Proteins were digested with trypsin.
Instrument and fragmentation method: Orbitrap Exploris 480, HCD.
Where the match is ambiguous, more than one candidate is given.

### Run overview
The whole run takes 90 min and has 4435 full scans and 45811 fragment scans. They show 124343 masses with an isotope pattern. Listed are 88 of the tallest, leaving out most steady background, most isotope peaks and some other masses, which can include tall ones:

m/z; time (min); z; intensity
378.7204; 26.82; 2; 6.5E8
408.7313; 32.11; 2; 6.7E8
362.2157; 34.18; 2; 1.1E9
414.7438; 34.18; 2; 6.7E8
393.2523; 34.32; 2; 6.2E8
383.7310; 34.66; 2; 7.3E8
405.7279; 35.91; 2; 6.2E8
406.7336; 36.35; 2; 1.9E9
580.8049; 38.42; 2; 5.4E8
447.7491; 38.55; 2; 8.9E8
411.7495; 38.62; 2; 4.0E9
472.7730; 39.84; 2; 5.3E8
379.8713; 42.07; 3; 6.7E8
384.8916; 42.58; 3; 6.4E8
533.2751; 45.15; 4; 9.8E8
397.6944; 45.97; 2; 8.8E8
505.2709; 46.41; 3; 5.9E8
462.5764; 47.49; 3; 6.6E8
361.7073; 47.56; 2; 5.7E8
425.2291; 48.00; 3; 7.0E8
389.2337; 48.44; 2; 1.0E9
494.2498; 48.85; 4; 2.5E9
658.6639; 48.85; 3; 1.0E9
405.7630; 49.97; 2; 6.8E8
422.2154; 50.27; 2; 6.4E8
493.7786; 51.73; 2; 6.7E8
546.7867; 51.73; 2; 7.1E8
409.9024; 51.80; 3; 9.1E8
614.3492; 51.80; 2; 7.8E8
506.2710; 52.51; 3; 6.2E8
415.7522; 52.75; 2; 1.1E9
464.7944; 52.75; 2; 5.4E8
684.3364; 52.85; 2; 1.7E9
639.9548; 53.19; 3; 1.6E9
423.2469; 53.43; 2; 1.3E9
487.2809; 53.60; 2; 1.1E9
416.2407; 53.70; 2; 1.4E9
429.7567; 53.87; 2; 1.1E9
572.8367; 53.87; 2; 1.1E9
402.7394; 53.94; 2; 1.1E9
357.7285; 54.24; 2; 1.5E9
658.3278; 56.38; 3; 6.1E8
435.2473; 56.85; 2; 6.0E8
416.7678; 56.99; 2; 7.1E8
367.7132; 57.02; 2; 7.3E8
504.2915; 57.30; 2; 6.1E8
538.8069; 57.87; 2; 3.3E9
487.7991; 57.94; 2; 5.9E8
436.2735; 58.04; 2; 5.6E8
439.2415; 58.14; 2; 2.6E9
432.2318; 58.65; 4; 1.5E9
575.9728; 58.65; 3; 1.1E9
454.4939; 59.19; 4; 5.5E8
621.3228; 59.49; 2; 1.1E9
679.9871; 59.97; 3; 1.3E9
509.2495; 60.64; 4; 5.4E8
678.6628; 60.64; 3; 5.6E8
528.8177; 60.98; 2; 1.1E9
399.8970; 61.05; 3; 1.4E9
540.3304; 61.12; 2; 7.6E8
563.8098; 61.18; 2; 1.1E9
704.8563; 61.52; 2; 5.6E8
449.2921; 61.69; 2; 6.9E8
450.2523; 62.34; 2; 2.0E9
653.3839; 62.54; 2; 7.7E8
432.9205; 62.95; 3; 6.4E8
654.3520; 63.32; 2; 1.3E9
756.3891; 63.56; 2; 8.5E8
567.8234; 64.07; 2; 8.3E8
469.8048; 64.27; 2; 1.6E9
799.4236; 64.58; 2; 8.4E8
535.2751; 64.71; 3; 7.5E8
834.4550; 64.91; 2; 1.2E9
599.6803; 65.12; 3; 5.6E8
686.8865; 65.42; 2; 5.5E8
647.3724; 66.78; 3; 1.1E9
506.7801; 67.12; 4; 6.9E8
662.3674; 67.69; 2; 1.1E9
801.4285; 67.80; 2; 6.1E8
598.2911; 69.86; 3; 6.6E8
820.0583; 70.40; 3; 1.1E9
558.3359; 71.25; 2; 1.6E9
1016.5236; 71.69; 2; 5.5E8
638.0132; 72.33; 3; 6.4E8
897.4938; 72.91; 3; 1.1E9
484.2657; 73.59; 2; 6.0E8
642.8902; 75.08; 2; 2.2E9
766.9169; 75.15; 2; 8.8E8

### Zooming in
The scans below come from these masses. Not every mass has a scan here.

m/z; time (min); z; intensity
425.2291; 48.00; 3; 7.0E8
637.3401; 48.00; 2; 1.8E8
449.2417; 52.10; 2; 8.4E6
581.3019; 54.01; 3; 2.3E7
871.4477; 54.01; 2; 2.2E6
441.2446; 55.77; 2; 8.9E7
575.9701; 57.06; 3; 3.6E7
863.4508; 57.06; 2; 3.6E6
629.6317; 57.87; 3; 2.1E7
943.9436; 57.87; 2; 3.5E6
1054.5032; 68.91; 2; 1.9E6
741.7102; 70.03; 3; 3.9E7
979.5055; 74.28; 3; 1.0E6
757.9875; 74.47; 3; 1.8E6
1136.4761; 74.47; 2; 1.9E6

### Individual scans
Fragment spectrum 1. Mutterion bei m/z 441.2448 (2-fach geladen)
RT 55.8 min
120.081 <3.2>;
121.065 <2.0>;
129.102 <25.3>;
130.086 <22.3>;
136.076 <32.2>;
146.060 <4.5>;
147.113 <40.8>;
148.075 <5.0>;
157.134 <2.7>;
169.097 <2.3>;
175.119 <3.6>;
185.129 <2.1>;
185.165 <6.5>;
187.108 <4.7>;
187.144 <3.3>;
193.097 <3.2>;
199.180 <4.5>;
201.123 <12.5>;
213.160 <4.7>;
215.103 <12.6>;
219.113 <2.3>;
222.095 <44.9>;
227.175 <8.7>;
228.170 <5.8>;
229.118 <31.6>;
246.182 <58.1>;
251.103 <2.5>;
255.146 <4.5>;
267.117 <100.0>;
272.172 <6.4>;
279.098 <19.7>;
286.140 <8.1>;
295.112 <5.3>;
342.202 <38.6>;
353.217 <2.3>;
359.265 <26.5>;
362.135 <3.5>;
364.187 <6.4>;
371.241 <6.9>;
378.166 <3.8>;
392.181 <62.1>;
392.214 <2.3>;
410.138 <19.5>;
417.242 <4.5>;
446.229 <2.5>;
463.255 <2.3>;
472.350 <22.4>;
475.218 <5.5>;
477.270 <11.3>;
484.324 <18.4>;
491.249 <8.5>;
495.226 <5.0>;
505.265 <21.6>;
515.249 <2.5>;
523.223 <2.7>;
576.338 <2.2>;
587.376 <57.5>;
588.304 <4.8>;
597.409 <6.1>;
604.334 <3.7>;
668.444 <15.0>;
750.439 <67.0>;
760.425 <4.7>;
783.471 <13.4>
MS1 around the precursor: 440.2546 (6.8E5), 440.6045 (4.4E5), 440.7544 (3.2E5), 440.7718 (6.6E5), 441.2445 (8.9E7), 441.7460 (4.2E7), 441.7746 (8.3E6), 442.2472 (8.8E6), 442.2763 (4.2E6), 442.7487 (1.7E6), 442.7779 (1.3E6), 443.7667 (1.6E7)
Assigned peaks: y1 +K at 147.113, y2 +V at 246.182, y3 +I at 359.265, y4 +I at 472.350, y5 +D at 587.376, y6 +Y at 750.439, b2 +MY at 295.112, b3 +D at 410.138, b4 +I at 523.223, y1-H2O at 129.102, y1-NH3 at 130.086, y2-H2O at 228.170, a2 at 267.117, a4 at 495.226, internal IV-CO at 185.165, internal II-CO at 199.180, internal DI-CO at 201.123, internal IV at 213.160, internal II at 227.175, internal DI at 229.118, internal YD-CO at 251.103, internal YD at 279.098, internal DII at 342.202, internal YDI at 392.181, internal YDII at 505.265, imm(Y) at 136.076
Proposed sequence: MYDIIVK
How sure: 99%
Alternatives: none close

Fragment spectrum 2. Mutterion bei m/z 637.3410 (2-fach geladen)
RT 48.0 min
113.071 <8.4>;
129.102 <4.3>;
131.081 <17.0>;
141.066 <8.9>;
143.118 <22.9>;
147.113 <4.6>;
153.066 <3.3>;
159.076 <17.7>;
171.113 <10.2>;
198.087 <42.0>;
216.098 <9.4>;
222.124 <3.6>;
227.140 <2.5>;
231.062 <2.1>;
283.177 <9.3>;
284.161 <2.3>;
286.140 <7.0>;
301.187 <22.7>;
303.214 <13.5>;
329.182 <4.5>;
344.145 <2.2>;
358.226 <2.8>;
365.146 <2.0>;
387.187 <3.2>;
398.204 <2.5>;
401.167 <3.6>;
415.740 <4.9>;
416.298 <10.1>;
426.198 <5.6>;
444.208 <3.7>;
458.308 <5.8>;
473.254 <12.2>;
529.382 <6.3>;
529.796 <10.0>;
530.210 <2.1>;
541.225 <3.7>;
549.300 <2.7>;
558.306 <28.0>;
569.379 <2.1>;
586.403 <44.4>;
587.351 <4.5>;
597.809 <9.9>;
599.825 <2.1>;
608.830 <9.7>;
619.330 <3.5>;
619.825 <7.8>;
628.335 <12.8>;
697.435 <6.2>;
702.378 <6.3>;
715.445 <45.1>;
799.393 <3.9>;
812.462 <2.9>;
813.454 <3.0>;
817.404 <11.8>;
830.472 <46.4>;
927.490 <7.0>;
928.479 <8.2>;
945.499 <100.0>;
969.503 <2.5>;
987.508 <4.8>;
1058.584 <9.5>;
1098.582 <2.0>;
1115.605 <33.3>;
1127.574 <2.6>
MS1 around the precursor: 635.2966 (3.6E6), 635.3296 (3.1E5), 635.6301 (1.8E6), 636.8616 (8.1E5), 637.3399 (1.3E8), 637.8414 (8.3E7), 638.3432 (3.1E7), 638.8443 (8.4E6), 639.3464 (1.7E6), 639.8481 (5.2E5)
Assigned peaks: y1 +K at 147.113, y2 +R at 303.214, y3 +I at 416.298, y4 +L at 529.382, y5 +G at 586.403, y6 +E at 715.445, y6²⁺ at 358.226, y7 +D at 830.472, y7²⁺ at 415.740, y8 +D at 945.499, y8²⁺ at 473.254, y9 +L at 1058.584, y9²⁺ at 529.796, y10 +G at 1115.605, y10²⁺ at 558.306, y11²⁺ +T at 608.830, b2 +GT at 159.076, b3 +G at 216.098, b4 +L at 329.182, b5 +D at 444.208, b11 at 1127.574, y1-H2O at 129.102, y5-NH3 at 569.379, y6-H2O at 697.435, y7-H2O at 812.462, y8-H2O at 927.490, y8-NH3 at 928.479, y10-NH3 at 1098.582, y10-H2O²⁺ at 549.300, y11-H2O²⁺ at 599.825, b2-H2O at 141.066, b3-H2O at 198.087, b5-H2O at 426.198, b6-H2O at 541.225, a2 at 131.081, a4 at 301.187, precursor-H2O²⁺ at 628.335, internal GL-CO at 143.118, internal GL at 171.113, internal DD at 231.062, internal GLD at 286.140, internal LDD at 344.145, internal TGLD at 387.187, internal GLDD at 401.167
Proposed sequence: GTGLDDEGLIRK
How sure: 99%
Alternatives: none close

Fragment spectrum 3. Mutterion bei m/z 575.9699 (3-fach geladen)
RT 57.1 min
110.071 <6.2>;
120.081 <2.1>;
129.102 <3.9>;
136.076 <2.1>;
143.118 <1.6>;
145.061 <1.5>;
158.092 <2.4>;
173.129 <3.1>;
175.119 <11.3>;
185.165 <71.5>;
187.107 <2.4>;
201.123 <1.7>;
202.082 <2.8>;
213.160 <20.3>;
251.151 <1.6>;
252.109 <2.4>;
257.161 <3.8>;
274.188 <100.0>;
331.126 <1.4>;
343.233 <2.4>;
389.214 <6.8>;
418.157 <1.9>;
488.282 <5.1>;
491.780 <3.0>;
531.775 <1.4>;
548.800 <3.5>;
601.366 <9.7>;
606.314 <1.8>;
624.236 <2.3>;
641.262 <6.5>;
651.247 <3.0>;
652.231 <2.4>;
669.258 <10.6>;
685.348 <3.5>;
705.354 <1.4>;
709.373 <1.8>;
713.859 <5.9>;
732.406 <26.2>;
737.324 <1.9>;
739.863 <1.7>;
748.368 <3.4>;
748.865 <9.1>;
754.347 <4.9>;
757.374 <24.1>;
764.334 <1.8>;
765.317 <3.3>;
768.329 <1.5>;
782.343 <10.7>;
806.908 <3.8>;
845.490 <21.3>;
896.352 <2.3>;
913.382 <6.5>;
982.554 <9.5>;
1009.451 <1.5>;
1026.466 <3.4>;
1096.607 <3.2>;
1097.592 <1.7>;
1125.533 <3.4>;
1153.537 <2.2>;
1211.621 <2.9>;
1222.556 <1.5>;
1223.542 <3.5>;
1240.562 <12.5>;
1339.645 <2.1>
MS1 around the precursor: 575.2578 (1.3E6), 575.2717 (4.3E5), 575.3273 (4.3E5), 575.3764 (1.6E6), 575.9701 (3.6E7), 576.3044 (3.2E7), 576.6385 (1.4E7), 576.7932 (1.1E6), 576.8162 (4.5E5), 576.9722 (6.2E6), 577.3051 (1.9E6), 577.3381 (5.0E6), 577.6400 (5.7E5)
Assigned peaks: y1 +R at 175.119, y2 +V at 274.188, y3 +D at 389.214, y4 +V at 488.282, y5 +L at 601.366, y6 +M at 732.406, y7 +L at 845.490, y8 +H at 982.554, y8²⁺ at 491.780, y9²⁺ +N at 548.800, y10 +D at 1211.621, y10²⁺ at 606.314, y12²⁺ +GT at 685.348, y13²⁺ +G at 713.859, y14²⁺ +S at 757.374, y15²⁺ +V at 806.908, b2 +IV at 213.160, b11 at 1125.533, y1-NH3 at 158.092, y2-NH3 at 257.161, y14-H2O²⁺ at 748.368, y14-NH3²⁺ at 748.865, a2 at 185.165, internal SG at 145.061, internal VS at 187.107, internal SGG at 202.082, internal HL at 251.151, internal NH at 252.109, internal TDN at 331.126, imm(H) at 110.071
Proposed sequence: IVSGGTDNHLMLVDVR
How sure: 99%
Alternatives: none close

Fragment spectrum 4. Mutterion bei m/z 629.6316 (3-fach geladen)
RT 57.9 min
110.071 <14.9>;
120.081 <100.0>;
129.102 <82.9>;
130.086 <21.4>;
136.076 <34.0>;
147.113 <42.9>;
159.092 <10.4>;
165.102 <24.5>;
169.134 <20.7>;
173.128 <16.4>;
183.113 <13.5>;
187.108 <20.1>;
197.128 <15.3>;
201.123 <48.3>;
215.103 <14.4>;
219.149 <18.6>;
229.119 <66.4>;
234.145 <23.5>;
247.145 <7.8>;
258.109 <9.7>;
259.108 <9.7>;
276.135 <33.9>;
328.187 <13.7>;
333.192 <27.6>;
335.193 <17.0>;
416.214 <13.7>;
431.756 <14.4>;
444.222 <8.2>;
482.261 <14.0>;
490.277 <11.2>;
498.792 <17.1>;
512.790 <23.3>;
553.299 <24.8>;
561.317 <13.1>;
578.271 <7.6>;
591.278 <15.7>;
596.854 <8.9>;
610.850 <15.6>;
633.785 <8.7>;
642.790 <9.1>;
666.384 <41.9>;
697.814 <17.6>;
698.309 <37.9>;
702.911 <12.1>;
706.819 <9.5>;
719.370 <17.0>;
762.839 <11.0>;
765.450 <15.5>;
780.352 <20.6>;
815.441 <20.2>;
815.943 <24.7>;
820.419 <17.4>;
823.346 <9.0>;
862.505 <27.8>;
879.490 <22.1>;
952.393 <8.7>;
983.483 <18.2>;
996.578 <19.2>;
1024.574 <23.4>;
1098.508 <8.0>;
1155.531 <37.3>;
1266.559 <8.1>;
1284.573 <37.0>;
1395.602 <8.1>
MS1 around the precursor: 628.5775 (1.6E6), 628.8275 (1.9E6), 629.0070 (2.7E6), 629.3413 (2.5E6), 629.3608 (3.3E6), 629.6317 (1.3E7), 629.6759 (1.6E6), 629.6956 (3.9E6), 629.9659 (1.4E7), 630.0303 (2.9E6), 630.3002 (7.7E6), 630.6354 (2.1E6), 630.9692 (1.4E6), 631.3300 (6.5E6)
Assigned peaks: y1 +K at 147.113, y2 +W at 333.192, y4 +EE at 591.278, y5 +K at 719.370, y6 +T at 820.419, y7 +Y at 983.483, y8 +D at 1098.508, y9 +G at 1155.531, y9²⁺ at 578.271, y10 +E at 1284.573, y10²⁺ at 642.790, y11²⁺ +Q at 706.819, y12²⁺ +F at 780.352, b2 +ID at 229.119, b3 +V at 328.187, y1-H2O at 129.102, y1-NH3 at 130.086, y3-H2O at 444.222, y10-H2O at 1266.559, y10-H2O²⁺ at 633.785, y11-NH3 at 1395.602, y11-H2O²⁺ at 697.814, y11-NH3²⁺ at 698.309, a2 at 201.123, internal DV-CO at 187.108, internal DV at 215.103, internal VF-CO at 219.149, internal VF at 247.145, internal QE at 258.109, internal FQ at 276.135, imm(F) at 120.081, imm(Y) at 136.076, imm(W) at 159.092
Proposed sequence: IDVFQEGDYTKEEWK
How sure: 99%
Alternatives: none close
Likely interfering peptide: KKFRPFGYPVIAFTSK (3+), giving y2 at 234.145, y3 at 335.193, y4 at 482.261, y5 at 553.299, y6 at 666.384, y7 at 765.450, y8 at 862.505, b8 at 1024.574

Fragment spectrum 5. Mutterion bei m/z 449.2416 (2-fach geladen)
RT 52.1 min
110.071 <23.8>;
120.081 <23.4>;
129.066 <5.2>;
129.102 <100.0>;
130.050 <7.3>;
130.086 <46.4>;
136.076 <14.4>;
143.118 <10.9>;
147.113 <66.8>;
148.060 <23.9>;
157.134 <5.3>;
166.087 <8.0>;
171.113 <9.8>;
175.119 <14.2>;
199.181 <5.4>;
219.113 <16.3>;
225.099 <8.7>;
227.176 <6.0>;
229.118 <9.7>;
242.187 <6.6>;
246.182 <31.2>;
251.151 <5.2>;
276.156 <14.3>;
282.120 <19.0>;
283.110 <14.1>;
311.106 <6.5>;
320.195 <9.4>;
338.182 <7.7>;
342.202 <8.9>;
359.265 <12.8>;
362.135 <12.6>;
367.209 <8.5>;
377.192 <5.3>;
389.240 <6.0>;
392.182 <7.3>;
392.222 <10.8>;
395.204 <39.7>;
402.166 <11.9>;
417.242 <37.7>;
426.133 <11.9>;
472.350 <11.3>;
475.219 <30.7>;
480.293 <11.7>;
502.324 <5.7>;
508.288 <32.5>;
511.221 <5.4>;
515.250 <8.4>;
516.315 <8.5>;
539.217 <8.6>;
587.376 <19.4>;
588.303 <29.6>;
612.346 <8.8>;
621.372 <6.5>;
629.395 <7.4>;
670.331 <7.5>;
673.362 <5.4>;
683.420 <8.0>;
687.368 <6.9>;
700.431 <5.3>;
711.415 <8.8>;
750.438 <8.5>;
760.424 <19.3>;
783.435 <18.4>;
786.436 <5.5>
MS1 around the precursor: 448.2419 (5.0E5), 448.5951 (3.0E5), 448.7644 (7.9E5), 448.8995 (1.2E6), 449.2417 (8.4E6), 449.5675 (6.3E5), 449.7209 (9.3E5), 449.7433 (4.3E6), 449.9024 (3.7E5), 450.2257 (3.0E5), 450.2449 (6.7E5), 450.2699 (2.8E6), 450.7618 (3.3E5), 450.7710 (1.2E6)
Against scan 1, the neutral mass is about 15.99 Da heavier. Recurring here: that scan's y1, y2, y3, y4, y5 and y6. Shifted by that mass: scan 1's b2 to 311.106, b3 to 426.133, b4 to 539.217.
Assigned peaks: y1 +K at 147.113, y2 +V at 246.182, y3 +I at 359.265, y4 +I at 472.350, y5 +D at 587.376, y6 +Y at 750.438, b2 +M[Oxidation]Y at 311.106, b3 +D at 426.133, b4 +I at 539.217, y1-H2O at 129.102, y1-NH3 at 130.086, y6-NH3²⁺ at 367.209, b3-CH4SO at 362.135, b4-CH4SO at 475.219, b5-CH4SO at 588.303, b6-CH4SO at 687.368, a2 at 283.110, a4 at 511.221, precursor-CH4SO²⁺ at 417.242, internal DII at 342.202, internal YDI at 392.182, imm(Y) at 136.076
Proposed sequence: M[Oxidation]YDIIVK
How sure: 99%
Alternatives: none close

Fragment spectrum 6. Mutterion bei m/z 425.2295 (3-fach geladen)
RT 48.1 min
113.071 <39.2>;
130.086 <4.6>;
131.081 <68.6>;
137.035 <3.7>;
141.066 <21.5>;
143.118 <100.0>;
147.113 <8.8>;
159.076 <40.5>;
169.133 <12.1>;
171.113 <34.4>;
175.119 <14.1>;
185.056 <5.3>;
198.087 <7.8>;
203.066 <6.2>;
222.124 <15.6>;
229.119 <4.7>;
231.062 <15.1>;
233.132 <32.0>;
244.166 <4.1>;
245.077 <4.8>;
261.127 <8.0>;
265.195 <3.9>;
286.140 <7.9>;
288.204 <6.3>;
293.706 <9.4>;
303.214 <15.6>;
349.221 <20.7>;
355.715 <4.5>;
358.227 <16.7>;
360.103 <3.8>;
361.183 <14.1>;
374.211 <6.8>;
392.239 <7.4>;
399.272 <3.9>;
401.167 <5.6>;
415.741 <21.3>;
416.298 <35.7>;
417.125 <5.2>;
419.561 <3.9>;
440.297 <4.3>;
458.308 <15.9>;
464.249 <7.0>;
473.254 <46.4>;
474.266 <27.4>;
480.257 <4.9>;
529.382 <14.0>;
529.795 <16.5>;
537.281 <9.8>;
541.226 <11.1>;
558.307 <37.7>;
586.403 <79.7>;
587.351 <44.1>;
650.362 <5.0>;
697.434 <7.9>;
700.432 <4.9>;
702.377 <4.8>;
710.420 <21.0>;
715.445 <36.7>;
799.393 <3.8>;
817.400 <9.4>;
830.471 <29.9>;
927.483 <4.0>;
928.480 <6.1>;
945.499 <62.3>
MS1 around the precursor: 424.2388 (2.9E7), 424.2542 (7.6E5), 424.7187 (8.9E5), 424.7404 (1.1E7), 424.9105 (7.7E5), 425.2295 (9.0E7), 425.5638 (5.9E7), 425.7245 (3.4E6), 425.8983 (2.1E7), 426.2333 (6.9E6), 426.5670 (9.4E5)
Same neutral mass as scan 2, at another charge and at about the same time. Shared peaks include scan 2's y6, y6²⁺, y7, y7²⁺, y8, y8²⁺, y9²⁺ and y10²⁺.
Assigned peaks: y1 +K at 147.113, y2 +R at 303.214, y3 +I at 416.298, y4 +L at 529.382, y4²⁺ at 265.195, y5 +G at 586.403, y5²⁺ at 293.706, y6 +E at 715.445, y6²⁺ at 358.227, y7 +D at 830.471, y7²⁺ at 415.741, y8 +D at 945.499, y8²⁺ at 473.254, y9²⁺ +L at 529.795, y10²⁺ +G at 558.307, b2 +GT at 159.076, y1-NH3 at 130.086, y3-NH3 at 399.272, y6-H2O at 697.434, y6-H2O²⁺ at 349.221, y8-H2O at 927.483, y8-NH3 at 928.480, y8-H2O²⁺ at 464.249, b2-H2O at 141.066, b3-H2O at 198.087, b6-H2O at 541.226, a2 at 131.081, internal GL-CO at 143.118, internal GL at 171.113, internal DD-CO at 203.066, internal LD at 229.119, internal DD at 231.062, internal DE at 245.077, internal GLD at 286.140, internal DDE at 360.103, internal GLDD at 401.167, internal DDEG at 417.125, internal GLIR at 440.297
Proposed sequence: GTGLDDEGLIRK
How sure: 99%
Alternatives: none close
Likely interfering peptide: M[Oxidation]IIIGER (2+), giving y1 at 175.119, b2 at 261.127, y3 at 361.183, b3 at 374.211, y4 at 474.266, y5 at 587.351, y6 at 700.432

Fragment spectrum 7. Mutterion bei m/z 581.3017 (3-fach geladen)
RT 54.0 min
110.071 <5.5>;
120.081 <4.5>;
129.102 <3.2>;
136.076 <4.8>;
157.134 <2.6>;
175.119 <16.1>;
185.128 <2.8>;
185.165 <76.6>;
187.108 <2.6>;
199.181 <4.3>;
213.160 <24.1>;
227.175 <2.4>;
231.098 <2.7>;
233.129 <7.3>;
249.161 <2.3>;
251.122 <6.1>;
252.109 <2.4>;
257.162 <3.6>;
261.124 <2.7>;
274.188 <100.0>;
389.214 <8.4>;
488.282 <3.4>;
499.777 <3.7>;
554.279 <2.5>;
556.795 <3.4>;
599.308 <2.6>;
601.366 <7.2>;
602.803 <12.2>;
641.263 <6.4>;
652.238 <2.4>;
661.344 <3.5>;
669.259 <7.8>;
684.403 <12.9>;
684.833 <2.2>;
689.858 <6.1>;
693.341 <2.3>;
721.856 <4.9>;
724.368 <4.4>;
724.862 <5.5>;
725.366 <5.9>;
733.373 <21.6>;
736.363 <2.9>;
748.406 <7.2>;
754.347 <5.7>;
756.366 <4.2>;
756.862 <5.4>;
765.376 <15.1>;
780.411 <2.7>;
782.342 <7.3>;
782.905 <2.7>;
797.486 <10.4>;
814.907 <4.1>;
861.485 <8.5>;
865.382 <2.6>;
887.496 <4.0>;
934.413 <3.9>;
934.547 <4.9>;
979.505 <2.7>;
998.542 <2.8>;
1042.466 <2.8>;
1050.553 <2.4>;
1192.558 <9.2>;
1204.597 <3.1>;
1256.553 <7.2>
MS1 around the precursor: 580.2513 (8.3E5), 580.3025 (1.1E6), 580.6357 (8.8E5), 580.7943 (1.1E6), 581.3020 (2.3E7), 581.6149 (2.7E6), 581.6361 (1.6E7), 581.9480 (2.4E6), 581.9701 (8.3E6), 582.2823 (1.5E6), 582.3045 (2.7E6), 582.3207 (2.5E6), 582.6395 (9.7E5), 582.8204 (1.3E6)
Relative to scan 3, this peptide measures about 16.00 Da heavier. Recurring here: that scan's b2, y1, y2, y3, y4 and y5. Shifted by that mass, divided by the ion's charge: scan 3's y6 to 748.406, y7 to 861.485, y8 to 998.542, y8²⁺ to 499.777, y9²⁺ to 556.795.
Assigned peaks: y1 +R at 175.119, y2 +V at 274.188, y3 +D at 389.214, y4 +V at 488.282, y5 +L at 601.366, y6 +M[Oxidation] at 748.406, y7 +L at 861.485, y8 +H at 998.542, y8²⁺ at 499.777, y9²⁺ +N at 556.795, y12²⁺ +GTD at 693.341, y13²⁺ +G at 721.856, y14²⁺ +S at 765.376, y15²⁺ +V at 814.907, b2 +IV at 213.160, y2-NH3 at 257.162, y6-CH4SO at 684.403, y7-CH4SO at 797.486, y8-CH4SO at 934.547, y12-CH4SO²⁺ at 661.344, y12-NH3²⁺ at 684.833, y13-CH4SO²⁺ at 689.858, y14-CH4SO²⁺ at 733.373, y14-H2O²⁺ at 756.366, y14-NH3²⁺ at 756.862, y15-CH4SO²⁺ at 782.905, a2 at 185.165, internal VS at 187.108, internal NH at 252.109, imm(H) at 110.071
Proposed sequence: IVSGGTDNHLM[Oxidation]LVDVR
How sure: 99%
Alternatives: none close

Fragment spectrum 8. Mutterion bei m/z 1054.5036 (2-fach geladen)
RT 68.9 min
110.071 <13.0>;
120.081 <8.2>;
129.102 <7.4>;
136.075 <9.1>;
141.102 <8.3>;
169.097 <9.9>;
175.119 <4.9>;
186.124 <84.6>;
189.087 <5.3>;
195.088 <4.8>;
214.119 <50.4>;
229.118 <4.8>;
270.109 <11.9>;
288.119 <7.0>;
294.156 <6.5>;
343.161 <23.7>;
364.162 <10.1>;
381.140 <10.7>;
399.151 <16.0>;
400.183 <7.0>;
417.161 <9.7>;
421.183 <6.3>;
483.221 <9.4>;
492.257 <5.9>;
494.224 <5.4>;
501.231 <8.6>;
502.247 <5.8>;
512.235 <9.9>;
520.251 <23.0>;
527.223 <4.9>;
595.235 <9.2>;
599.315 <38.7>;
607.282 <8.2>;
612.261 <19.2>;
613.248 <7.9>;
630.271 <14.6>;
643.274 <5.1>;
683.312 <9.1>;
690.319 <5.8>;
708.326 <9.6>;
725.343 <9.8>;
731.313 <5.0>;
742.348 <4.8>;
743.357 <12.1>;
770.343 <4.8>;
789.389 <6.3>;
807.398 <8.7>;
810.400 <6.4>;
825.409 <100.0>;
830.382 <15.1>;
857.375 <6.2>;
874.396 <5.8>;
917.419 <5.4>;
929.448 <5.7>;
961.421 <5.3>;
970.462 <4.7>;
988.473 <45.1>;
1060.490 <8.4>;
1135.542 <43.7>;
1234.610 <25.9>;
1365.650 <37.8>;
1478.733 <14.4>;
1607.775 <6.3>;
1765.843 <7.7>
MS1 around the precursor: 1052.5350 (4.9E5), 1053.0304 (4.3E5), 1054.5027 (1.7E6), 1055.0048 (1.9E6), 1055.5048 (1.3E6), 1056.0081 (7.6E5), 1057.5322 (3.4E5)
Assigned peaks: y6 at 599.315, y8 +PE at 825.409, y9 +Y at 988.473, y10 +F at 1135.542, y11 +V at 1234.610, y12 +M at 1365.650, y13 +I at 1478.733, y14 +E at 1607.775, y16 +GT at 1765.843, b2 +NV at 214.119, b3 +E at 343.161, b4 +G at 400.183, b5 +T at 501.231, b6 +E at 630.271, b7 +I at 743.357, b8 +M at 874.396, y8-H2O at 807.398, y9-H2O at 970.462, b5-H2O at 483.221, b6-H2O at 612.261, b6-NH3 at 613.248, b7-H2O at 725.343, b8-NH3 at 857.375, a2 at 186.124, internal ST at 189.087, internal HG at 195.088, internal VE at 229.118, internal EGT-H2O at 270.109, internal EGT at 288.119, internal HGV at 294.156, internal PEH at 364.162, internal EGTE at 417.161, internal PEHG at 421.183, internal PEHGV at 520.251, internal YPEH at 527.223, internal PEHGVS at 607.282, imm(H) at 110.071, imm(F) at 120.081, imm(Y) at 136.075
Proposed sequence: NVEGTEIMVFYPEHGVSTV
How sure: 99%
Alternatives: none close

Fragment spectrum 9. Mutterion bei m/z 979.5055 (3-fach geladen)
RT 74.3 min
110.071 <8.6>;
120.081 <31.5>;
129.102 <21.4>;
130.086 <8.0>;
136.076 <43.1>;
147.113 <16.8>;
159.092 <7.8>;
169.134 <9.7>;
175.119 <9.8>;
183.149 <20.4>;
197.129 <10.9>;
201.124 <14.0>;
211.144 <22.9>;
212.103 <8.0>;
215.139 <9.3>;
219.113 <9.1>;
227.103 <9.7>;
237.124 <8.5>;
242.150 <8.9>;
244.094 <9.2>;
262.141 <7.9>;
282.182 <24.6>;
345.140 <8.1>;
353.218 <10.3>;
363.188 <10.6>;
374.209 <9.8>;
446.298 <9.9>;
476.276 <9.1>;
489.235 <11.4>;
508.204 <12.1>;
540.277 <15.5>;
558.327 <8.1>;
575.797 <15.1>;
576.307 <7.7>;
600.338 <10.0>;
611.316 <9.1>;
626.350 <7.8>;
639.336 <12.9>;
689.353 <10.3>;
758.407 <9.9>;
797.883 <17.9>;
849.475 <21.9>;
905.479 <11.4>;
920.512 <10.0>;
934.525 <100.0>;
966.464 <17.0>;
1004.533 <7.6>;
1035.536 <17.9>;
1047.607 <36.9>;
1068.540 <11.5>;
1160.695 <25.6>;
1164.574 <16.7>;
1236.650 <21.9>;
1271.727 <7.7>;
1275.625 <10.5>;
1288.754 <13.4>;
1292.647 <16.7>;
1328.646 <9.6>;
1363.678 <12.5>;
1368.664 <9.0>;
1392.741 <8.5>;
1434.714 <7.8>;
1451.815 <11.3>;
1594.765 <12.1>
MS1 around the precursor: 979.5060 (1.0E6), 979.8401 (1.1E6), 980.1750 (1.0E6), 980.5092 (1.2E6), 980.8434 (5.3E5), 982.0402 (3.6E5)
Assigned peaks: y1 +K at 147.113, y2 +D at 262.141, y3 +T at 363.188, y4 +L at 476.276, y5 +Y at 639.336, y7 +PI at 849.475, y8 +A at 920.512, y9 +D at 1035.536, y10 +E at 1164.574, y12 +AQ at 1363.678, y13 +A at 1434.714, b10 at 966.464, y1-H2O at 129.102, y1-NH3 at 130.086, b14-NH3 at 1275.625, internal APL at 282.182, internal AAPL at 353.218, internal PIY at 374.209, imm(Y) at 136.076
Proposed sequence: AGNPNNLVDALAAAPLAAQEDAPIYLTDK
How sure: 90%
Alternatives: none close

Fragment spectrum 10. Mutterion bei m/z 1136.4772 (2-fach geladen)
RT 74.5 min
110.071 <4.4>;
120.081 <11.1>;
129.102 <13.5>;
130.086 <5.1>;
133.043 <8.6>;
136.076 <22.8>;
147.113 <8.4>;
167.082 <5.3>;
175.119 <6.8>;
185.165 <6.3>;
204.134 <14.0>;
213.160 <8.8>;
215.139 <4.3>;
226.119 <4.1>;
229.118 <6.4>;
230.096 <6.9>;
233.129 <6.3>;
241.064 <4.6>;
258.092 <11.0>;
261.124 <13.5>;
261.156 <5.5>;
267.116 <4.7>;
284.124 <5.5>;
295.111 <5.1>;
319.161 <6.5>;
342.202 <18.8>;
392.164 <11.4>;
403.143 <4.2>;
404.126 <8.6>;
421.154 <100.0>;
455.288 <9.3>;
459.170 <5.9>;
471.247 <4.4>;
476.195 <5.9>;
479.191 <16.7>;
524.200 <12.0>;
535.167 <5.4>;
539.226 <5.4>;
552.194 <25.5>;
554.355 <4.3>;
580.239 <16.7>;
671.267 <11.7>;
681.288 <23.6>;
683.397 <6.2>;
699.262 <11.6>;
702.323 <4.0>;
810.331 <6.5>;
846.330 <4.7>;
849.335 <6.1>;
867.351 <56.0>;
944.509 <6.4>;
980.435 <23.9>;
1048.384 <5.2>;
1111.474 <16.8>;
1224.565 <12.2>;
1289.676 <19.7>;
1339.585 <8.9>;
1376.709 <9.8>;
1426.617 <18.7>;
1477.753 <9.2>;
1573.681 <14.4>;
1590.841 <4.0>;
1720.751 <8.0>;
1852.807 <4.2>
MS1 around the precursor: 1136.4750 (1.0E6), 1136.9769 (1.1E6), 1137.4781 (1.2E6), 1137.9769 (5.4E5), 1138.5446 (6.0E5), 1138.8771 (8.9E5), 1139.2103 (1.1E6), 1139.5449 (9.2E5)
Assigned peaks: y1 +K at 147.113, y2 +G at 204.134, y3 +D at 319.161, y4 +C[Carbamidomethyl] at 479.191, y5 +T at 580.239, y6 +T at 681.288, y7 +E at 810.331, y8 +G at 867.351, y9 +I at 980.435, y10 +M at 1111.474, y11 +L at 1224.565, y12 +D at 1339.585, y13 +S at 1426.617, y14 +F at 1573.681, y15 +F at 1720.751, b2 +C[Carbamidomethyl]P at 258.092, b3 +Y at 421.154, b4 +M at 552.194, b5 +F at 699.262, b6 +F at 846.330, b8 +SD at 1048.384, y1-H2O at 129.102, y1-NH3 at 130.086, y8-H2O at 849.335, b3-H2O at 403.143, a1 at 133.043, a2 at 230.096, a4 at 524.200, a5 at 671.267, internal DL at 229.118, internal PY-CO at 233.129, internal PY at 261.124, internal YM-CO at 267.116, internal YM at 295.111, internal PYM at 392.164, imm(F) at 120.081, imm(Y) at 136.076
Proposed sequence: C[Carbamidomethyl]PYMFFSDLMIGETTC[Carbamidomethyl]DGK
How sure: 99%
Alternatives: none close
Likely interfering peptide: IVEIVELTSPTFGGVNLEDIK (2+), giving b2 at 213.160, b3 at 342.202, b4 at 455.288, b5 at 554.355, b6 at 683.397, y9 at 944.509, y12 at 1289.676, y13 at 1376.709, y14 at 1477.753, y15 at 1590.841

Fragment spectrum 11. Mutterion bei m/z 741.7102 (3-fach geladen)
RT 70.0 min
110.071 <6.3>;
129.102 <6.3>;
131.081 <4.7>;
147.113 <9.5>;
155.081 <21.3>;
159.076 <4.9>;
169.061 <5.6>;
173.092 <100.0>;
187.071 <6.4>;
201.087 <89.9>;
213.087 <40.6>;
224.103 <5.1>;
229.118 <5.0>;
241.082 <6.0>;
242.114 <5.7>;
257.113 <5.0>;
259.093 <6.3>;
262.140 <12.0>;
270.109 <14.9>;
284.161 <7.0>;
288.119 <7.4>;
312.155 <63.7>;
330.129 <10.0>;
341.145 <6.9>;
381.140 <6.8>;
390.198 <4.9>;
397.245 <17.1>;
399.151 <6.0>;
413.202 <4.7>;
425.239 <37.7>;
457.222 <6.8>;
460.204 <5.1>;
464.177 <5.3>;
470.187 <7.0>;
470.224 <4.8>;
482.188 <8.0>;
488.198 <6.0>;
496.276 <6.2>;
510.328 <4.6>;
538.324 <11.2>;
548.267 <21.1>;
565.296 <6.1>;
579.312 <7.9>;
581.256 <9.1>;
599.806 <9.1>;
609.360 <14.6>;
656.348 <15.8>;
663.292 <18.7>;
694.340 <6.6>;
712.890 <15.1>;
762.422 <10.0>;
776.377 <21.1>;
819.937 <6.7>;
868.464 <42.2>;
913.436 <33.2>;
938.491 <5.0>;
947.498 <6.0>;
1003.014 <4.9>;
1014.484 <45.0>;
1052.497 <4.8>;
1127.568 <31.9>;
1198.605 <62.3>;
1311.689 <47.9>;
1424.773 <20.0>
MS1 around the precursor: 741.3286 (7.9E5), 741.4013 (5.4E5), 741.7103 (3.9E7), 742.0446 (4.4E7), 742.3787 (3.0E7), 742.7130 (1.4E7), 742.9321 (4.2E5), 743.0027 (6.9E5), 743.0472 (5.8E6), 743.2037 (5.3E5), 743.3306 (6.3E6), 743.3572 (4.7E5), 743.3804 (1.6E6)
Assigned peaks: y1 +K at 147.113, y2 +D at 262.140, y3 +Q at 390.198, y5 +SA at 548.267, y6 +D at 663.292, y7 +L at 776.377, y8 +H at 913.436, y8²⁺ at 457.222, y9 +T at 1014.484, y10 +L at 1127.568, y11 +A at 1198.605, y11²⁺ at 599.806, y12 +I at 1311.689, y12²⁺ at 656.348, y13 +I at 1424.773, y13²⁺ at 712.890, y14²⁺ +V at 762.422, y15²⁺ +D at 819.937, y16²⁺ +P at 868.464, y18²⁺ +GT at 947.498, b2 +AE at 201.087, b3 +E at 330.129, b5 +GT at 488.198, y1-H2O at 129.102, y18-H2O²⁺ at 938.491, y19-H2O²⁺ at 1003.014, b5-H2O at 470.187, a2 at 173.092, a5 at 460.204, internal GT-CO at 131.081, internal GT at 159.076, internal EG-H2O at 169.061, internal EG at 187.071, internal PD at 213.087, internal LD at 229.118, internal EE-H2O at 241.082, internal EE at 259.093, internal EGT-H2O at 270.109, internal EGT at 288.119, internal PDV at 312.155, internal TPDV at 413.202, internal PDVI at 425.239, internal PDVII at 538.324, internal PDVIIA at 609.360, imm(H) at 110.071
Proposed sequence: AEEGTPDVIIALTHLDSAQDK
How sure: 99%
Alternatives: none close

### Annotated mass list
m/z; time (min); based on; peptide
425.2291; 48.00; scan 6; GTGLDDEGLIRK
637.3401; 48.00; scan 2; GTGLDDEGLIRK
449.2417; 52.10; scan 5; M[Oxidation]YDIIVK
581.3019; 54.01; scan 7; IVSGGTDNHLM[Oxidation]LVDVR
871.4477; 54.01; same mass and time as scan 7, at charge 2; IVSGGTDNHLM[Oxidation]LVDVR
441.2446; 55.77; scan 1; MYDIIVK
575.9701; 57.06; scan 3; IVSGGTDNHLMLVDVR
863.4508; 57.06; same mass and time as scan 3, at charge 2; IVSGGTDNHLMLVDVR
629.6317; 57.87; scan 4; IDVFQEGDYTKEEWK
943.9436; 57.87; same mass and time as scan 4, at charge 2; IDVFQEGDYTKEEWK
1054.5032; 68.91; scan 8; NVEGTEIMVFYPEHGVSTV
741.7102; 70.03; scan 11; AEEGTPDVIIALTHLDSAQDK
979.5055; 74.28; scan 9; AGNPNNLVDALAAAPLAAQEDAPIYLTDK
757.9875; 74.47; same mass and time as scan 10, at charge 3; C[Carbamidomethyl]PYMFFSDLMIGETTC[Carbamidomethyl]DGK
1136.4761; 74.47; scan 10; C[Carbamidomethyl]PYMFFSDLMIGETTC[Carbamidomethyl]DGK